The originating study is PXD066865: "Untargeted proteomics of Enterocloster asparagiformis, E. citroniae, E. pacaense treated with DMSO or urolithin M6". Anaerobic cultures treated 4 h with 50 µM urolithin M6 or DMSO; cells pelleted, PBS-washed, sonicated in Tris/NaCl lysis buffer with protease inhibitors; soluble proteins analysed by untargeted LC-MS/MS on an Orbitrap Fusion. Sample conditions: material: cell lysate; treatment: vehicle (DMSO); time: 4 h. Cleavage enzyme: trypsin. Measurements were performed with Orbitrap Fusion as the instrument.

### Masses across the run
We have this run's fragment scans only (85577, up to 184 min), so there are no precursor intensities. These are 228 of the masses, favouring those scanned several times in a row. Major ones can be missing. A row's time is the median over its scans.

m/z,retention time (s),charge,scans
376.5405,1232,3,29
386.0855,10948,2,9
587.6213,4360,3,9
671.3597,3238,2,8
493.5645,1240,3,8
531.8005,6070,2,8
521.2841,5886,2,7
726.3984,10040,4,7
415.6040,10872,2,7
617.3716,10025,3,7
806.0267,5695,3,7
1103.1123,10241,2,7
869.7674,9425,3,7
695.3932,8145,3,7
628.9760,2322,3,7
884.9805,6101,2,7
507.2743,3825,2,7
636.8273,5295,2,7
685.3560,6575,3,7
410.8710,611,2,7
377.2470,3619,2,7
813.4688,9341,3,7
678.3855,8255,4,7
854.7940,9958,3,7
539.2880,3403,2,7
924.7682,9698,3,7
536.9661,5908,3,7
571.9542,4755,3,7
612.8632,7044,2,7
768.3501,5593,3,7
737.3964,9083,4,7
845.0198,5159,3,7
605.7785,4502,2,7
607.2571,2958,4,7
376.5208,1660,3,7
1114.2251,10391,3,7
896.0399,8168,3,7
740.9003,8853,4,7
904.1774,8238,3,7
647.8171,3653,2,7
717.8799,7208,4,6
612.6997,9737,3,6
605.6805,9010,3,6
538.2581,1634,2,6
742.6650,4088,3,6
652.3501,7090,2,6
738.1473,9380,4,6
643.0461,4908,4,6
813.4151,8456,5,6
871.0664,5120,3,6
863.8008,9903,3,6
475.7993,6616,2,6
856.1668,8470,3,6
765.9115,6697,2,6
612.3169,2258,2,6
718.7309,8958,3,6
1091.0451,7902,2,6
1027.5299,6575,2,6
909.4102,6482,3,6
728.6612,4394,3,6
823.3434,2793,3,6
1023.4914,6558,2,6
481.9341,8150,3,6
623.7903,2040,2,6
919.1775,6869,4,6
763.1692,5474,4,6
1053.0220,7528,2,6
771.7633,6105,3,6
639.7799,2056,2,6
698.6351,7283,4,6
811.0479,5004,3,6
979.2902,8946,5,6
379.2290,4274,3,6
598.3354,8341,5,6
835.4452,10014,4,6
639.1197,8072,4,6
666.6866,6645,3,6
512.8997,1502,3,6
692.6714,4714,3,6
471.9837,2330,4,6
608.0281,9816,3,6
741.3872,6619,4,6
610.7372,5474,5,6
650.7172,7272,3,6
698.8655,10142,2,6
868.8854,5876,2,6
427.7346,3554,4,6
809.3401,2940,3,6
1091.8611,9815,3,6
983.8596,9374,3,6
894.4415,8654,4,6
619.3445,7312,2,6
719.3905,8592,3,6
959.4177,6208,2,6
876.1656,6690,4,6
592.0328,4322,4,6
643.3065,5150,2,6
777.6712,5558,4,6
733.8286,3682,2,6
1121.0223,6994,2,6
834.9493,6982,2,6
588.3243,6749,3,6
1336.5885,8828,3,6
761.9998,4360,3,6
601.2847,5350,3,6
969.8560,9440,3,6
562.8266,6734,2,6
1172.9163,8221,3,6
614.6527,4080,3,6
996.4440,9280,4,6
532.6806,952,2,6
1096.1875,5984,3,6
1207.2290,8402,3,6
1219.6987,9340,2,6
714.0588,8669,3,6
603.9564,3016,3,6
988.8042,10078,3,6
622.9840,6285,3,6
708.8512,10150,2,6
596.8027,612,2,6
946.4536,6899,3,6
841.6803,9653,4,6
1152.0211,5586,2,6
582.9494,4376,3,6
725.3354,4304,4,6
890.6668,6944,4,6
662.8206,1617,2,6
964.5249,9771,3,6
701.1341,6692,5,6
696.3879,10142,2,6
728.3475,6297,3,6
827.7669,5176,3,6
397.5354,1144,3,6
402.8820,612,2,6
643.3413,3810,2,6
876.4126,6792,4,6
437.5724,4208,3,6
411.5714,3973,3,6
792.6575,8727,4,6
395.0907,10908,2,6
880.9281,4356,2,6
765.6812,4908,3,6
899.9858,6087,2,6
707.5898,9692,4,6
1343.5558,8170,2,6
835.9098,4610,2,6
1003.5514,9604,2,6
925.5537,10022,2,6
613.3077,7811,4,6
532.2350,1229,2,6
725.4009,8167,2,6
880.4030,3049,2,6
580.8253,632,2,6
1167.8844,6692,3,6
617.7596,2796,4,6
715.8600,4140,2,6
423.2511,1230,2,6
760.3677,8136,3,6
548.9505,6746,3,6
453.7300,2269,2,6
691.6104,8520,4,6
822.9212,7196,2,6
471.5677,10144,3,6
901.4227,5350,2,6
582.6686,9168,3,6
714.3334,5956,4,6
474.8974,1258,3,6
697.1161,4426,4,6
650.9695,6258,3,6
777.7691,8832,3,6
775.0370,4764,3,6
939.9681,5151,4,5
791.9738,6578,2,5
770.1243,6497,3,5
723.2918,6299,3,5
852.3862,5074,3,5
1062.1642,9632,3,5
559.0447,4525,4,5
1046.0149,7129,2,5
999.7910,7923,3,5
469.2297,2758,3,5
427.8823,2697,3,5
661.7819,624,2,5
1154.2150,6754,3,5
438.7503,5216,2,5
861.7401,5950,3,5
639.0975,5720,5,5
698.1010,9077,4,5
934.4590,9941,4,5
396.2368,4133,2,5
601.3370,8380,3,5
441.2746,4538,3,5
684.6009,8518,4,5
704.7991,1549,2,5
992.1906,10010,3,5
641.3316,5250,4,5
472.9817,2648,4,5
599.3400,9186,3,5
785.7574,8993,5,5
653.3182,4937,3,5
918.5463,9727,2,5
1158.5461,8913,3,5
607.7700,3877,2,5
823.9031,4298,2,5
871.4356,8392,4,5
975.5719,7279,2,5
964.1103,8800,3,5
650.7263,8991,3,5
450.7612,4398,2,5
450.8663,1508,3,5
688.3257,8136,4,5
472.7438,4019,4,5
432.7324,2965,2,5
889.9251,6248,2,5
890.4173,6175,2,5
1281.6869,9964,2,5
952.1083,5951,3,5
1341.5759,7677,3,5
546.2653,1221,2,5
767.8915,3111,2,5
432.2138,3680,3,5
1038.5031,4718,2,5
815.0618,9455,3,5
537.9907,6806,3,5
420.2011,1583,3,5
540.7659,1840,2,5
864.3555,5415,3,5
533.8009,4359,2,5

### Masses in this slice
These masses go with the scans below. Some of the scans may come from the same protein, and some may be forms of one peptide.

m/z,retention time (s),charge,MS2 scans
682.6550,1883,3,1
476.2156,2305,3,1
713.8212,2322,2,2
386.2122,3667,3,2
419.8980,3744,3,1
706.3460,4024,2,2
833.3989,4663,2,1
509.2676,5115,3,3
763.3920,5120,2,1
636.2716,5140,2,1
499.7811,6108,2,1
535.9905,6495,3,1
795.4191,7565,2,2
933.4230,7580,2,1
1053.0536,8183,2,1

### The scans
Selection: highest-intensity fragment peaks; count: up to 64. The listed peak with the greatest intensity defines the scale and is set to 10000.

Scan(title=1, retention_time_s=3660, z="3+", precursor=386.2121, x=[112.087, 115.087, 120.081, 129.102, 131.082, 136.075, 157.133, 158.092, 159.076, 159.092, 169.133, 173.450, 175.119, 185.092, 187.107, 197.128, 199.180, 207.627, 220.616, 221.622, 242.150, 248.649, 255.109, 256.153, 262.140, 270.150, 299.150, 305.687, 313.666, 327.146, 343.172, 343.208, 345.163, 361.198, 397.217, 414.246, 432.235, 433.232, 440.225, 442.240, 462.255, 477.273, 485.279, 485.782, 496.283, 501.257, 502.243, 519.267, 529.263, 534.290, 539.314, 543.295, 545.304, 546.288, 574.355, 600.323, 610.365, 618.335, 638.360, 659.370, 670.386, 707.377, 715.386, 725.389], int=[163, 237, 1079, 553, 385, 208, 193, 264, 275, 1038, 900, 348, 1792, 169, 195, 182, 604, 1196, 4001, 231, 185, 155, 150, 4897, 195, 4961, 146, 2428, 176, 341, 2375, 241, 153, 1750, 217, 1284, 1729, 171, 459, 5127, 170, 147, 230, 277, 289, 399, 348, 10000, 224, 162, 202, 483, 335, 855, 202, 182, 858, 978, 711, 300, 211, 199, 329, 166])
Assigned peaks:
175.119,y1
361.198,y2
432.235,y3
519.267,y4
618.335,y5
715.386,y6
485.782,y8++
543.295,y9++
343.172,b3
442.240,b4
221.622,b4++
270.150,b5++
638.360,b6
725.389,b7
158.092,y1-NH3
501.257,y4-H2O
502.243,y4-NH3
600.323,y5-H2O
477.273,y8-NH3++
534.290,y9-H2O++
707.377,b7-H2O
159.076,a2
414.246,a4
610.365,a6
169.133,int VP-CO
187.107,int VS
197.128,int VP
112.087,imm. R-NH3
159.092,imm. W
Sequence: ADRVPVSAWR (very strong, 99%)
Source protein: Uroporphyrinogen decarboxylase (ABID13_000135, A0AA41FBU5, Enterocloster citroniae)

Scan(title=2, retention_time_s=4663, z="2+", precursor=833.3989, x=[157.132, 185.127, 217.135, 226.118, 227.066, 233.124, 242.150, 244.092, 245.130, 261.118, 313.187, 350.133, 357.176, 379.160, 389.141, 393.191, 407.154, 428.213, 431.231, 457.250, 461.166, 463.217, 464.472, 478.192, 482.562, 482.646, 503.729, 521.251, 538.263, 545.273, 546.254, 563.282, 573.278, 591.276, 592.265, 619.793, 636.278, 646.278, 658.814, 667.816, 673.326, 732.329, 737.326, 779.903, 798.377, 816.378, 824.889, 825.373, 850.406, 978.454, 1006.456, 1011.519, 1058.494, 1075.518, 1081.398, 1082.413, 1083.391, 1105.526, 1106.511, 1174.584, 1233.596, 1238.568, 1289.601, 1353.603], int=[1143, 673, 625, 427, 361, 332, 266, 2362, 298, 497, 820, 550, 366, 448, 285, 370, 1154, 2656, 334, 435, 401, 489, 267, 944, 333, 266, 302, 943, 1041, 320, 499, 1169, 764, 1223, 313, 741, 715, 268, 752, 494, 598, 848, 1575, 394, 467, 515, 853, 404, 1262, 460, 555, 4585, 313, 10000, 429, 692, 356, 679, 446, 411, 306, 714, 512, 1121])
Assigned peaks:
393.191,y3
521.251,y4
636.278,y5
737.326,y6
850.406,y7
978.454,y8
1075.518,y9
538.263,y9++
1238.568,y10
619.793,y10++
1353.603,y11
185.127,b2
313.187,b3
428.213,b4
591.276,b5
816.378,b7
457.250,y4-CH4SO
673.326,y6-CH4SO
1011.519,y9-CH4SO
1058.494,y9-NH3
1174.584,y10-CH4SO
732.329,y12-H2O++
798.377,b7-H2O
157.132,a2
563.282,a5
824.889,precursor-NH3++
226.118,int PQ
242.150,int IQ
244.092,int QD
357.176,int IQD
407.154,int QDY
Sequence: AIQDYPQLTDQAM(+15.99)R (very strong, 99%)
Source protein: Uroporphyrinogen decarboxylase (ABID13_000135, A0AA41FBU5, Enterocloster citroniae)

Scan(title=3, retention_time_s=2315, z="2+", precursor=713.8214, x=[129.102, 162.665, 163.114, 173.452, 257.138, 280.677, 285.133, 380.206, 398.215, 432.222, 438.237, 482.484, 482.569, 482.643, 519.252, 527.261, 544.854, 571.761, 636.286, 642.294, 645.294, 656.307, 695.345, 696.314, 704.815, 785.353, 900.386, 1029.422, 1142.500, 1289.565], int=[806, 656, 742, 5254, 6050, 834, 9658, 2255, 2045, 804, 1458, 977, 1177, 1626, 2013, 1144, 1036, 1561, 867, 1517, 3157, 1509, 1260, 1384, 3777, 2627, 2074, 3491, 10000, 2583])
Assigned peaks:
432.222,y4
519.252,y5
656.307,y6
785.353,y7
900.386,y8
1029.422,y9
1142.500,y10
571.761,y10++
1289.565,y11
645.294,y11++
285.133,b2
398.215,b3
527.261,b4
642.294,b5
636.286,y11-H2O++
380.206,b3-H2O
257.138,a2
704.815,precursor-H2O++
Sequence: HFLEDEHSGAER (very strong, 99%)
Source protein: Uroporphyrinogen decarboxylase (ABID13_000135, A0AA41FBU5, Enterocloster citroniae)

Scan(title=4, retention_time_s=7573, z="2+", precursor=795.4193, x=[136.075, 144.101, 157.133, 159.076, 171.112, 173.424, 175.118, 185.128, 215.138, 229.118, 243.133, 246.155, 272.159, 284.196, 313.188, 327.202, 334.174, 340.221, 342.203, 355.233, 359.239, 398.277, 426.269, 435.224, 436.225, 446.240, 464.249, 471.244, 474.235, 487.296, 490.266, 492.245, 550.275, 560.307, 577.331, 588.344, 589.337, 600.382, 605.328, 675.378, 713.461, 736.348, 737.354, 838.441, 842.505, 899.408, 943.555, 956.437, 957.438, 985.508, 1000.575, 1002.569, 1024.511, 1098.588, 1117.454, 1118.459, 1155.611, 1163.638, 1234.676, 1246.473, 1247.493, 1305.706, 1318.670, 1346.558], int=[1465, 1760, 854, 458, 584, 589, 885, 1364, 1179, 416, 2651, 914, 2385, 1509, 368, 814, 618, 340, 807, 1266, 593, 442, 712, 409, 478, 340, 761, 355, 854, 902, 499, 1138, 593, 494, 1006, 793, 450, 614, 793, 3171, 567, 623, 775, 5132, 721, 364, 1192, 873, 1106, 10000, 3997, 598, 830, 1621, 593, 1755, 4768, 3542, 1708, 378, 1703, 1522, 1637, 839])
Assigned peaks:
175.118,y1
246.155,y2
359.239,y3
588.344,y6
675.378,y7
838.441,y8
985.508,y9
1098.588,y10
1155.611,y11
1318.670,y12
159.076,b2
272.159,b3
435.224,b4
492.245,b5
605.328,b6
474.235,b5-H2O
464.249,a5
577.331,a6
157.133,int AL-CO
171.112,int GL
185.128,int AL
327.202,int AALA
334.174,int GLY
136.075,imm. Y
Sequence: TGLYGIFYSSAALAR (very strong, 99%)
Source protein: Uroporphyrinogen decarboxylase (ABID13_000135, A0AA41FBU5, Enterocloster citroniae)

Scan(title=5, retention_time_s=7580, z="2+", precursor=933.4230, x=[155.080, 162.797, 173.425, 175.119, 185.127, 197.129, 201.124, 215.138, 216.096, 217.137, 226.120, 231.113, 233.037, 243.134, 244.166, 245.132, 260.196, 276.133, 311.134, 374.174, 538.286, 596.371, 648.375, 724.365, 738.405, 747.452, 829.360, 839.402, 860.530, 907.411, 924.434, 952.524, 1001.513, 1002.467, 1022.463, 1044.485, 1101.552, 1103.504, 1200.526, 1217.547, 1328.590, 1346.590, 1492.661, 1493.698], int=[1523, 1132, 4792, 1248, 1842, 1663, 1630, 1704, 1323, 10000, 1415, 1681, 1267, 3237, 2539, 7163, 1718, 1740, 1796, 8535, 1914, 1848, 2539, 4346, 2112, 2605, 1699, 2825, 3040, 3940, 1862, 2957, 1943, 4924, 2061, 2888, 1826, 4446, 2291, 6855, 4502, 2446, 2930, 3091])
Assigned peaks:
260.196,y2
538.286,y4
724.365,y5
839.402,y6
1002.467,y7
1103.504,y8
1217.547,y9
1492.661,y11
245.132,b2
374.174,b3
1200.526,y9-NH3
1328.590,y10-NH3
217.137,a2
215.138,int LE-CO
216.096,int NT
243.134,int LE
276.133,int FQ
Sequence: MLEFQNTYDWDYIK (very strong, 99%)
Source protein: Uroporphyrinogen decarboxylase (ABID13_000135, A0AA41FBU5, Enterocloster citroniae)

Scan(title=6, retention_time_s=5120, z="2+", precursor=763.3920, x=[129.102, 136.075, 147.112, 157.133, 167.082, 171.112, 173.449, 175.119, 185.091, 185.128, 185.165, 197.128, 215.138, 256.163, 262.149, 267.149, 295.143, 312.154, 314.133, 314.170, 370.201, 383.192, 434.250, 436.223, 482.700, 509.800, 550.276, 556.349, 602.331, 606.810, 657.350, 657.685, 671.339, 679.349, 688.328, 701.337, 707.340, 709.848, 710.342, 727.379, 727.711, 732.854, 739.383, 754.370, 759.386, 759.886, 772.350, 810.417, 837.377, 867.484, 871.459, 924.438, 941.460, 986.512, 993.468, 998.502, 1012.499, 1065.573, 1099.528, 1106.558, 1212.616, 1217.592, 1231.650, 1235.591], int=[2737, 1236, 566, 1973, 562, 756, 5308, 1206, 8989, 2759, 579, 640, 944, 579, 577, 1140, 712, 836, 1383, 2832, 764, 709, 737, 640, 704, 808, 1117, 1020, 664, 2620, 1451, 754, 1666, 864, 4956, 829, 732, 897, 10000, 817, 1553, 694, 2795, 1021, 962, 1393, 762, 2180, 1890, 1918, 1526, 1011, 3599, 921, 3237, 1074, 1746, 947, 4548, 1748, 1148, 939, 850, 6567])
Assigned peaks:
175.119,y1
602.331,y5
739.383,y6
810.417,y7
941.460,y8
1012.499,y9
1099.528,y10
1212.616,y11
606.810,y11++
185.128,b2
314.170,b3
924.438,y8-NH3
157.133,a2
Sequence: ALEISAMAHNAIER (very strong, 99%)
Source protein: Uroporphyrinogen decarboxylase (ABID13_000135, A0AA41FBU5, Enterocloster citroniae)

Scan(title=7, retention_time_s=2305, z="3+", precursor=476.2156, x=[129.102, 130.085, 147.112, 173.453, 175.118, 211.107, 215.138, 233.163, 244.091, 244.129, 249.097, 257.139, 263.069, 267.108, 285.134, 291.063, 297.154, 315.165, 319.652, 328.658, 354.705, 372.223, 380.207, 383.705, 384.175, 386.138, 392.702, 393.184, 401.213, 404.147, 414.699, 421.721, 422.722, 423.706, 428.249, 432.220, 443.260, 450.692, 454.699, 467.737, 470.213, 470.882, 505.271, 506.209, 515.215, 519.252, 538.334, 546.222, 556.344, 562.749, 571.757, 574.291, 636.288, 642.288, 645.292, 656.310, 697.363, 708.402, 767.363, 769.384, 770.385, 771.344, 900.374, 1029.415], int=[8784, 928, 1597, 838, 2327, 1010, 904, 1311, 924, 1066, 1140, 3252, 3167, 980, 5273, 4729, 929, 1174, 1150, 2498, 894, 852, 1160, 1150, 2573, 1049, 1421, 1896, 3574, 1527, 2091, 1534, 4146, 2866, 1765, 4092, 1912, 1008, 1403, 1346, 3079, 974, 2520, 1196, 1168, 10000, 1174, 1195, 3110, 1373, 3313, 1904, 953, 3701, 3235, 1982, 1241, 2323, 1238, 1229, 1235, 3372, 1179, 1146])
Same neutral mass as scan 3, at another charge and at about the same time. The peaks in common include scan 3's b5, y4, y5, y6, y8, y9, y10++ and y11++.
Assigned peaks:
175.118,y1
432.220,y4
519.252,y5
656.310,y6
328.658,y6++
393.184,y7++
900.374,y8
450.692,y8++
1029.415,y9
515.215,y9++
571.757,y10++
645.292,y11++
285.134,b2
642.288,b5
454.699,b7++
319.652,y6-H2O++
384.175,y7-H2O++
506.209,y9-H2O++
562.749,y10-H2O++
636.288,y11-H2O++
380.207,b3-H2O
257.139,a2
470.213,precursor-H2O+++
249.097,int EH-H2O
267.108,int EH
Sequence: HFLEDEHSGAER (very strong, 99%)
Source protein: Uroporphyrinogen decarboxylase (ABID13_000135, A0AA41FBU5, Enterocloster citroniae)

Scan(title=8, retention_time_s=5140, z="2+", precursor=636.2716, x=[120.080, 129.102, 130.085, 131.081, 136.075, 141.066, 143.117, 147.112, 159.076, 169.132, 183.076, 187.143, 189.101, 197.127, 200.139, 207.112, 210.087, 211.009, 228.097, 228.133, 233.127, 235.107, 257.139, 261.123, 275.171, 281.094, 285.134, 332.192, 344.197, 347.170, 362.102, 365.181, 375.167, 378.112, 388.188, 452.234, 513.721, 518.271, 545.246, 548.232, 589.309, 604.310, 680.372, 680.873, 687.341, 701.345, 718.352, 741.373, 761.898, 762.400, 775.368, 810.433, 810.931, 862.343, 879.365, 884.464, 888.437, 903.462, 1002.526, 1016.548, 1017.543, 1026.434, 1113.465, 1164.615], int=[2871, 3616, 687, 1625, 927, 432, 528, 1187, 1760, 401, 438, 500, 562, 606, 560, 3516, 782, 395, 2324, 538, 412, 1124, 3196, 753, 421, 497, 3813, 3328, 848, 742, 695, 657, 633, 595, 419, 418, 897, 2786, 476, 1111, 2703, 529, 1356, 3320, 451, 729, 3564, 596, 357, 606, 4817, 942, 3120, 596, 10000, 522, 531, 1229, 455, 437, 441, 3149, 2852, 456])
Assigned peaks:
147.112,y1
275.171,y2
332.192,y3
518.271,y4
589.309,y5
718.352,y6
879.365,y7
1026.434,y8
513.721,y8++
1113.465,y9
159.076,b2
129.102,y1-H2O
130.085,y1-NH3
862.343,y7-NH3
548.232,y9-H2O++
141.066,b2-H2O
228.097,b3-H2O
375.167,b4-H2O
131.081,a2
207.112,int SF-CO
235.107,int SF
362.102,int C[+58.0055]EA
120.080,imm. F
Sequence: ASSFC[+58.0055]EAWGQK (strong, 90%)
Source protein: Uroporphyrinogen decarboxylase (ABID13_000135, A0AA41FBU5, Enterocloster citroniae)
Apparently also in the isolation window: HFPYPVFIKPSNAGSSR (3+), giving b2 285.134, b6 741.373, y8 775.368, b7 888.437, y9 903.462, y10 1016.548

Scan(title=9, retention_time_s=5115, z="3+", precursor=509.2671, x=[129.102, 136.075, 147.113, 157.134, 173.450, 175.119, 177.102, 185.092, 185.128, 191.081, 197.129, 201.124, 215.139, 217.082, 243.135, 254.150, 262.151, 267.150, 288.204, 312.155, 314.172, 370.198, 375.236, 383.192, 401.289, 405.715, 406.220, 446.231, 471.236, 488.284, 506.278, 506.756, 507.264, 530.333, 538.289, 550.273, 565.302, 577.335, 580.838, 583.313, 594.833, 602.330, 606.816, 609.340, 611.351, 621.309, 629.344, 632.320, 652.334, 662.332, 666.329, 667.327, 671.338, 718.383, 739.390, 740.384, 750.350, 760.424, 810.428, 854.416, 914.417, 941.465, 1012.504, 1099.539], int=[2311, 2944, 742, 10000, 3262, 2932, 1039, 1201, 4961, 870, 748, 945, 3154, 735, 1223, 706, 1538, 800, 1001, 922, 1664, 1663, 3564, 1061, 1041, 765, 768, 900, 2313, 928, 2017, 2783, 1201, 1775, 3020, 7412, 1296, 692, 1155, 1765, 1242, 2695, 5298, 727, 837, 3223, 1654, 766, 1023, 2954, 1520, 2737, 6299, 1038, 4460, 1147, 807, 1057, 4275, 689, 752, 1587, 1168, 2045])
Same neutral mass as scan 6, at another charge and at about the same time. Shared peaks include scan 6's y1, y5, y6, y7, y8, y9, y10 and y11++.
Assigned peaks:
175.119,y1
488.284,y4
602.330,y5
739.390,y6
370.198,y6++
810.428,y7
405.715,y7++
941.465,y8
471.236,y8++
1012.504,y9
506.756,y9++
1099.539,y10
550.273,y10++
606.816,y11++
671.338,y12++
185.128,b2
314.172,b3
662.332,y12-H2O++
157.134,a2
201.124,int IS
215.139,int LE-CO
243.135,int LE
406.220,y7++ iso1
Sequence: ALEISAMAHNAIER (strong, 90%)
Source protein: Uroporphyrinogen decarboxylase (ABID13_000135, A0AA41FBU5, Enterocloster citroniae)

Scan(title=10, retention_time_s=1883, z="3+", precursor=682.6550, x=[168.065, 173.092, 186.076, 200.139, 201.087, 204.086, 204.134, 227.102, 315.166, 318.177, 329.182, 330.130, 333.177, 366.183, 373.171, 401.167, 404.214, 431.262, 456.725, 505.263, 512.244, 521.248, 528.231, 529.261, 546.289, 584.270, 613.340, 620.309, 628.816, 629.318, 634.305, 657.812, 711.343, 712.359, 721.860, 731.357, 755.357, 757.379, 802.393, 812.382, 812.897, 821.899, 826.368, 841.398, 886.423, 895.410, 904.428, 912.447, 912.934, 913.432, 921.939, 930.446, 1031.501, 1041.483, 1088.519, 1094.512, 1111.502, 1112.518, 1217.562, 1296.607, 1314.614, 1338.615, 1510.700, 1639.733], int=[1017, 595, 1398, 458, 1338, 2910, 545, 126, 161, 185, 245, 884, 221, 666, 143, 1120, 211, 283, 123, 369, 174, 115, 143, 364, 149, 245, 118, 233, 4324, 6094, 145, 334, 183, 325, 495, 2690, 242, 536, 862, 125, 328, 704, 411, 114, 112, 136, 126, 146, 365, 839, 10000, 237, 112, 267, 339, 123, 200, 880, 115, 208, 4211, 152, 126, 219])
Assigned peaks: no ion series assigned
Sequence: not identified

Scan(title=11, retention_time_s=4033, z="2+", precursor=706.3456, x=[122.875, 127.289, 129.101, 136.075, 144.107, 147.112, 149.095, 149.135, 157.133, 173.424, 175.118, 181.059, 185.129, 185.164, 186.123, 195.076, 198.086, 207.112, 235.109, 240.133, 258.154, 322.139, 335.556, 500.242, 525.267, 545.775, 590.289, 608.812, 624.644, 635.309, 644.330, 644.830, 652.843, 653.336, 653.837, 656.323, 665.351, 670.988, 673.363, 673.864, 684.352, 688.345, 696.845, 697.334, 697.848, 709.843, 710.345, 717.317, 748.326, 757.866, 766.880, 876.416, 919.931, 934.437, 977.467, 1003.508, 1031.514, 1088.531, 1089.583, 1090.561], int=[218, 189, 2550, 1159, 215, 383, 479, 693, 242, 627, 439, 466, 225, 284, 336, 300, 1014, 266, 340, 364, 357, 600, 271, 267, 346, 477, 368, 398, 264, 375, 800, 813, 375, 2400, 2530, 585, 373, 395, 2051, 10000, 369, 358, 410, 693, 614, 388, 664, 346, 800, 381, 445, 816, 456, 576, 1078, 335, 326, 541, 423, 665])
Assigned peaks:
175.118,y1
748.326,y5
876.416,y6
977.467,y7
1090.561,y8
545.775,y8++
322.139,b3
697.334,precursor-H2O++
136.075,imm. Y
Sequence: TGYLTKEEWER (strong, 90%)
Source protein: Uroporphyrinogen decarboxylase (ABID13_000135, A0AA41FBU5, Enterocloster citroniae)

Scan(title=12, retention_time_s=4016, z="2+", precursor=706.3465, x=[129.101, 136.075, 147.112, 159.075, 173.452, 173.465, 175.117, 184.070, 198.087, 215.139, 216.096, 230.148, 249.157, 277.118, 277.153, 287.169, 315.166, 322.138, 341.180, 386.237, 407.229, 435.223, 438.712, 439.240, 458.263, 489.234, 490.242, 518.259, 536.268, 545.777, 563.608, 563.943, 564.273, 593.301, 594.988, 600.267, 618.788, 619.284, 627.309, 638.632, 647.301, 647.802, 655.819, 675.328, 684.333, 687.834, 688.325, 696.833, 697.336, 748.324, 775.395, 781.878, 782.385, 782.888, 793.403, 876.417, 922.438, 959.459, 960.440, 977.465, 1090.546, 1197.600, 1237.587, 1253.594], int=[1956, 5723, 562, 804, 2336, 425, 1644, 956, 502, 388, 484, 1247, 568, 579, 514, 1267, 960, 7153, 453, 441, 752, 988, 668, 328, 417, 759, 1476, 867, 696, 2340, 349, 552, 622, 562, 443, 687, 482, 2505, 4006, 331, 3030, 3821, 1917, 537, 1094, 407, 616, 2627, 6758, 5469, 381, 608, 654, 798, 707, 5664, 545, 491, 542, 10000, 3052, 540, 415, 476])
Same precursor as scan 11 and at about the same time. Recurring here: scan 11's b3, y1, y5, y6, y7, y8 and y8++.
Assigned peaks:
175.117,y1
490.242,y3
619.284,y4
748.324,y5
876.417,y6
438.712,y6++
977.465,y7
489.234,y7++
1090.546,y8
545.777,y8++
1253.594,y9
627.309,y9++
655.819,y10++
159.075,b2
322.138,b3
435.223,b4
536.268,b5
793.403,b7
922.438,b8
959.459,y7-H2O
960.440,y7-NH3
618.788,y9-NH3++
647.301,y10-NH3++
518.259,b5-H2O
775.395,b7-H2O
407.229,a4
697.336,precursor-H2O++
215.139,int LT
230.148,int TK
249.157,int YL-CO
277.153,int YL
136.075,imm. Y
647.802,y10-NH3++ iso1
Sequence: TGYLTKEEWER (very strong, 99%)
Source protein: Uroporphyrinogen decarboxylase (ABID13_000135, A0AA41FBU5, Enterocloster citroniae)

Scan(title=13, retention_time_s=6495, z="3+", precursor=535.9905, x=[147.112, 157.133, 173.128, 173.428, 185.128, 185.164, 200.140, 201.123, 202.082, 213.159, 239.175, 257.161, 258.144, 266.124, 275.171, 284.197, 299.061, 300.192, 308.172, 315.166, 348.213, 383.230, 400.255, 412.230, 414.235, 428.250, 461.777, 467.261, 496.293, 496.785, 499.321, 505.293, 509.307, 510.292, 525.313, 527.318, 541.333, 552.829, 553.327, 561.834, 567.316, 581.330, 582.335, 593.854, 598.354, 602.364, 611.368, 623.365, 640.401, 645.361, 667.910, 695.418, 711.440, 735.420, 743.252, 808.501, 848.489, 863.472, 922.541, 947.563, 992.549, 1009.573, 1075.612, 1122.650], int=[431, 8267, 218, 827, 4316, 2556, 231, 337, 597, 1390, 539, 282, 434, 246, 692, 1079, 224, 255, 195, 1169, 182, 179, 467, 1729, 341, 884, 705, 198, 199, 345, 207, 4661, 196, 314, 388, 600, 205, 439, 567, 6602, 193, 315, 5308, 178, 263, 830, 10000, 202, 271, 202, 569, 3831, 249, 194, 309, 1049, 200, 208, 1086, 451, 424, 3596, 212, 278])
Assigned peaks: no ion series assigned
Sequence: unidentified

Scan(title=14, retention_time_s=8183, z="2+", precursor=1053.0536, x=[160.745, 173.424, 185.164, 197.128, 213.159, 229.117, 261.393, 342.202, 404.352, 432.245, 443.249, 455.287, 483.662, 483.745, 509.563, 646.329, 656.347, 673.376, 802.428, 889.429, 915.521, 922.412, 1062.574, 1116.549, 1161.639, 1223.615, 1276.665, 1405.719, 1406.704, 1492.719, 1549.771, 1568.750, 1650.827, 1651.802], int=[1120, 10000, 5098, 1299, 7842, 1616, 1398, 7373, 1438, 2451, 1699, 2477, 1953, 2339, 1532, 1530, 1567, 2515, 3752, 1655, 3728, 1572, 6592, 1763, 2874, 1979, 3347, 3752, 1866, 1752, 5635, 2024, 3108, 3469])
Assigned peaks:
432.245,y4
673.376,y6
802.428,y7
915.521,y8
1062.574,y9
1161.639,y10
1276.665,y11
1405.719,y12
1549.771,y14
1650.827,y15
213.159,b2
342.202,b3
455.287,b4
185.164,a2
229.117,int VE
443.249,int VELT
Sequence: IVELTGSEDVFLEQIDAVK (very strong, 99%)
Source protein: Uroporphyrinogen decarboxylase (ABID13_000135, A0AA41FBU5, Enterocloster citroniae)

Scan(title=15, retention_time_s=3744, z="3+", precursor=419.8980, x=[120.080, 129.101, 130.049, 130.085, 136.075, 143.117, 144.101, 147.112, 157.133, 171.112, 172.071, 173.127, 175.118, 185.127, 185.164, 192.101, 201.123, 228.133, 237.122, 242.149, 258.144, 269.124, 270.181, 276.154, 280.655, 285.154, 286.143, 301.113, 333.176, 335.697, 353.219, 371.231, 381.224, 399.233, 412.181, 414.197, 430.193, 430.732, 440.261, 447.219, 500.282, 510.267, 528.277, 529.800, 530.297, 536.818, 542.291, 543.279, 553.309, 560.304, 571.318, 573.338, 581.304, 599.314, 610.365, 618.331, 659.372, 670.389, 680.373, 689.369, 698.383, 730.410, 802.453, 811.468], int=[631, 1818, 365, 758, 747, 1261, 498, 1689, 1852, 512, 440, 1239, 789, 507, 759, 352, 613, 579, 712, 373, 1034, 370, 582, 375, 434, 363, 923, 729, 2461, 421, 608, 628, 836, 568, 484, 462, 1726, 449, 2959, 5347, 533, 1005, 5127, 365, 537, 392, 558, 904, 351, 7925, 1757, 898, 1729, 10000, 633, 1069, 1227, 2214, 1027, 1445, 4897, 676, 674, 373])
Assigned peaks:
147.112,y1
276.154,y2
333.176,y3
447.219,y4
560.304,y5
280.655,y5++
659.372,y6
730.410,y7
399.233,b3
528.277,b4
599.314,b5
698.383,b6
811.468,b7
129.101,y1-H2O
130.085,y1-NH3
258.144,y2-H2O
430.193,y4-NH3
542.291,y5-H2O
543.279,y5-NH3
269.124,b2-NH3
381.224,b3-H2O
510.267,b4-H2O
581.304,b5-H2O
680.373,b6-H2O
500.282,a4
571.318,a5
670.389,a6
143.117,int AV-CO
171.112,int AV
172.071,int NG
228.133,int LN
285.154,int LNG
301.113,int NGE
414.197,int LNGE
Sequence: ERLEAVLNGEK (very strong, 99%)
Source protein: Uroporphyrinogen decarboxylase (ABID13_000135, A0AA41FBU5, Enterocloster citroniae)
Apparently also in the isolation window: AIGIVLAGGNSKR (3+), giving y1 175.118, b2 185.127, b3 242.149, y6 618.331, y7 689.369, y8 802.453

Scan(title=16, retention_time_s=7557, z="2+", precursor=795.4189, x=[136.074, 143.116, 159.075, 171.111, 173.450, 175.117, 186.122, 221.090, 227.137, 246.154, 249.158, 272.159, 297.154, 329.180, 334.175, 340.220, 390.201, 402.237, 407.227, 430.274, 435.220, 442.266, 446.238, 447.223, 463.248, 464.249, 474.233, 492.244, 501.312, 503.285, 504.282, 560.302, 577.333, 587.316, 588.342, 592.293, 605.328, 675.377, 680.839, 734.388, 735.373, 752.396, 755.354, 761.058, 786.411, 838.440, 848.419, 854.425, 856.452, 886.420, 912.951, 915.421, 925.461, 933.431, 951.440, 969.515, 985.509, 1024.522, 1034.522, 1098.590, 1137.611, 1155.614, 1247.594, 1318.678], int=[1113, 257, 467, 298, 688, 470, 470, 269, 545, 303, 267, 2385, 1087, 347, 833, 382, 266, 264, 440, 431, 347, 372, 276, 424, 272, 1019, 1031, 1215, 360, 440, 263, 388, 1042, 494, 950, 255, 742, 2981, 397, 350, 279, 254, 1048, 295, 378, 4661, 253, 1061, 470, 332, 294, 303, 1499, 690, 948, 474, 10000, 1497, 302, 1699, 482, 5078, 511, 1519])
Same precursor as scan 4 and at about the same time. The peaks in common include that scan's y2, y6, y7, y8, y9, y10, y11 and y12.
Assigned peaks:
175.117,y1
246.154,y2
430.274,y4
501.312,y5
588.342,y6
675.377,y7
838.440,y8
985.509,y9
1098.590,y10
1155.614,y11
1318.678,y12
159.075,b2
272.159,b3
435.220,b4
492.244,b5
605.328,b6
752.396,b7
1137.611,y11-H2O
474.233,b5-H2O
587.316,b6-H2O
734.388,b7-H2O
407.227,a4
464.249,a5
577.333,a6
786.411,precursor-H2O++
143.116,int GL-CO
171.111,int GL
221.090,int YG
334.175,int GLY
136.074,imm. Y
Sequence: TGLYGIFYSSAALAR (very strong, 99%)
Source protein: Uroporphyrinogen decarboxylase (ABID13_000135, A0AA41FBU5, Enterocloster citroniae)

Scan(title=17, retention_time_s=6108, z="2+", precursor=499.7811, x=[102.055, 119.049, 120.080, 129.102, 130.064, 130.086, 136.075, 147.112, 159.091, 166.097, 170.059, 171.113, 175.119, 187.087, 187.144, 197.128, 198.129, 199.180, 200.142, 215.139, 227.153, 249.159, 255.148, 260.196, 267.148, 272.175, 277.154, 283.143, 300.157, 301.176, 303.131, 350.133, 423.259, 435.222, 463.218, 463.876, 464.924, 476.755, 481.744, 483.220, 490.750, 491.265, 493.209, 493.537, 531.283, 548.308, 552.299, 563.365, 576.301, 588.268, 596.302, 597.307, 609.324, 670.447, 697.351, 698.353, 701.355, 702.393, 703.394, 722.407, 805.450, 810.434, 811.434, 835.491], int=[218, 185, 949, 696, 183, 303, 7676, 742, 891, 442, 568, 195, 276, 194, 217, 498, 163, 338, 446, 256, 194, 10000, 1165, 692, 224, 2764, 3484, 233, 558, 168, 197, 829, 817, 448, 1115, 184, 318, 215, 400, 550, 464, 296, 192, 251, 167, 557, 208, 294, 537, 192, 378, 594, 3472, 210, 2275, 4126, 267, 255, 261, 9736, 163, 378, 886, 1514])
Assigned peaks:
147.112,y1
260.196,y2
423.259,y3
552.299,y4
609.324,y5
722.407,y6
835.491,y7
277.154,b2
576.301,b5
129.102,y1-H2O
130.086,y1-NH3
249.159,a2
548.308,a5
491.265,precursor-NH3++
171.113,int LG
300.157,int LGE
350.133,int GEY
463.218,int LGEY
102.055,imm. E
136.075,imm. Y
Sequence: YLLGEYLK (very strong, 99%)
Source protein: L-lactate dehydrogenase (ldh, C0CXJ2, [Clostridium] asparagiforme)

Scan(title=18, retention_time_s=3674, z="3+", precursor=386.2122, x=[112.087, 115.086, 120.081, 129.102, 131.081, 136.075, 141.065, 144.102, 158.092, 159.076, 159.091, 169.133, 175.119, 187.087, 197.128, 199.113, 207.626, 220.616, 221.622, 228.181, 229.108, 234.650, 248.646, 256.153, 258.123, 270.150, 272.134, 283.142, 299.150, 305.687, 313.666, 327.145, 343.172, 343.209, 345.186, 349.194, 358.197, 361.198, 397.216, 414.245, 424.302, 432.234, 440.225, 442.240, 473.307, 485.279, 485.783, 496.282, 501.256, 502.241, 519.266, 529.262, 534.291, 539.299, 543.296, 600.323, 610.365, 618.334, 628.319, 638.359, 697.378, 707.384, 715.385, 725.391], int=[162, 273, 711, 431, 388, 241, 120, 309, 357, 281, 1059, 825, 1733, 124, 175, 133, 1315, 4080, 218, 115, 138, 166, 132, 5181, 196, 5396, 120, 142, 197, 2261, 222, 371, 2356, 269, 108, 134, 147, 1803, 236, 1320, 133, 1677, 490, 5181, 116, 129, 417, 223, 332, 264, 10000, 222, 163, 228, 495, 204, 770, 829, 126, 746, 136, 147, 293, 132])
The same precursor as scan 1 and at about the same time. The peaks in common include scan 1's y1, y2, y3, y4, y5, y6, y8++ and y9++.
Assigned peaks:
175.119,y1
361.198,y2
432.234,y3
519.266,y4
618.334,y5
715.385,y6
358.197,y6++
485.783,y8++
543.296,y9++
343.172,b3
442.240,b4
221.622,b4++
270.150,b5++
638.359,b6
725.391,b7
158.092,y1-NH3
501.256,y4-H2O
502.241,y4-NH3
600.323,y5-H2O
697.378,y6-H2O
349.194,y6-H2O++
534.291,y9-H2O++
707.384,b7-H2O
159.076,a2
414.245,a4
610.365,a6
169.133,int VP-CO
197.128,int VP
258.123,int AW
272.134,int DR
112.087,imm. R-NH3
159.091,imm. W
Sequence: ADRVPVSAWR (very strong, 99%)
Source protein: Uroporphyrinogen decarboxylase (ABID13_000135, A0AA41FBU5, Enterocloster citroniae)

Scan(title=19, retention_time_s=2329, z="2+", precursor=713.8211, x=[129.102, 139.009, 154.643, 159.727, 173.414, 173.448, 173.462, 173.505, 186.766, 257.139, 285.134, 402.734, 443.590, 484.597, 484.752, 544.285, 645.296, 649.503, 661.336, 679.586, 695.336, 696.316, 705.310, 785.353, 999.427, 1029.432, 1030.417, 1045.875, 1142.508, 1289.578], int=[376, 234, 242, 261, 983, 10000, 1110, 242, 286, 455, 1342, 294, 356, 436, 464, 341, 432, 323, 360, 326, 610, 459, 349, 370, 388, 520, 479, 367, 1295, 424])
The same precursor as scan 3 and at about the same time. Recurring here: scan 3's b2, y7, y9, y10, y11 and y11++.
Assigned peaks:
785.353,y7
1029.432,y9
1142.508,y10
1289.578,y11
645.296,y11++
285.134,b2
257.139,a2
705.310,precursor-NH3++
Sequence: HFLEDEHSGAER (strong, 90%)
Source protein: Uroporphyrinogen decarboxylase (ABID13_000135, A0AA41FBU5, Enterocloster citroniae)

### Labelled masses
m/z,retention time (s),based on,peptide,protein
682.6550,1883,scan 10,unknown,-
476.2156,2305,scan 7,HFLEDEHSGAER,Uroporphyrinogen decarboxylase (A0AA41FBU5)
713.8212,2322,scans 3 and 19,HFLEDEHSGAER,Uroporphyrinogen decarboxylase (A0AA41FBU5)
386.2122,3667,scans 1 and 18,ADRVPVSAWR,Uroporphyrinogen decarboxylase (A0AA41FBU5)
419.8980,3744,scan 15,ERLEAVLNGEK,Uroporphyrinogen decarboxylase (A0AA41FBU5)
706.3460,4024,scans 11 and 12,TGYLTKEEWER,Uroporphyrinogen decarboxylase (A0AA41FBU5)
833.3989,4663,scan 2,AIQDYPQLTDQAM(+15.99)R,Uroporphyrinogen decarboxylase (A0AA41FBU5)
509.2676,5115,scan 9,ALEISAMAHNAIER,Uroporphyrinogen decarboxylase (A0AA41FBU5)
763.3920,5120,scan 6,ALEISAMAHNAIER,Uroporphyrinogen decarboxylase (A0AA41FBU5)
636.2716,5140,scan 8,ASSFC[+58.0055]EAWGQK,Uroporphyrinogen decarboxylase (A0AA41FBU5)
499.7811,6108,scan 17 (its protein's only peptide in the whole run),YLLGEYLK,ldh (rests on one peptide)
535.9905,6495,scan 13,unknown,-
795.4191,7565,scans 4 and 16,TGLYGIFYSSAALAR,Uroporphyrinogen decarboxylase (A0AA41FBU5)
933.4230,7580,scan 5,MLEFQNTYDWDYIK,Uroporphyrinogen decarboxylase (A0AA41FBU5)
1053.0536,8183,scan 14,IVELTGSEDVFLEQIDAVK,Uroporphyrinogen decarboxylase (A0AA41FBU5)

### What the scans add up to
- Scans 1, 2, 3, 4, 5, 6, 7, 8, 9, 11, 12, 14, 15, 16, 18 and 19: 10 peptides of Uroporphyrinogen decarboxylase (ABID13_000135, A0AA41FBU5, Enterocloster citroniae). These scans cover residues 6-38, 43-56, 61-71, 103-121, 166-179, 195-220 and 298-311 of its 343 residues.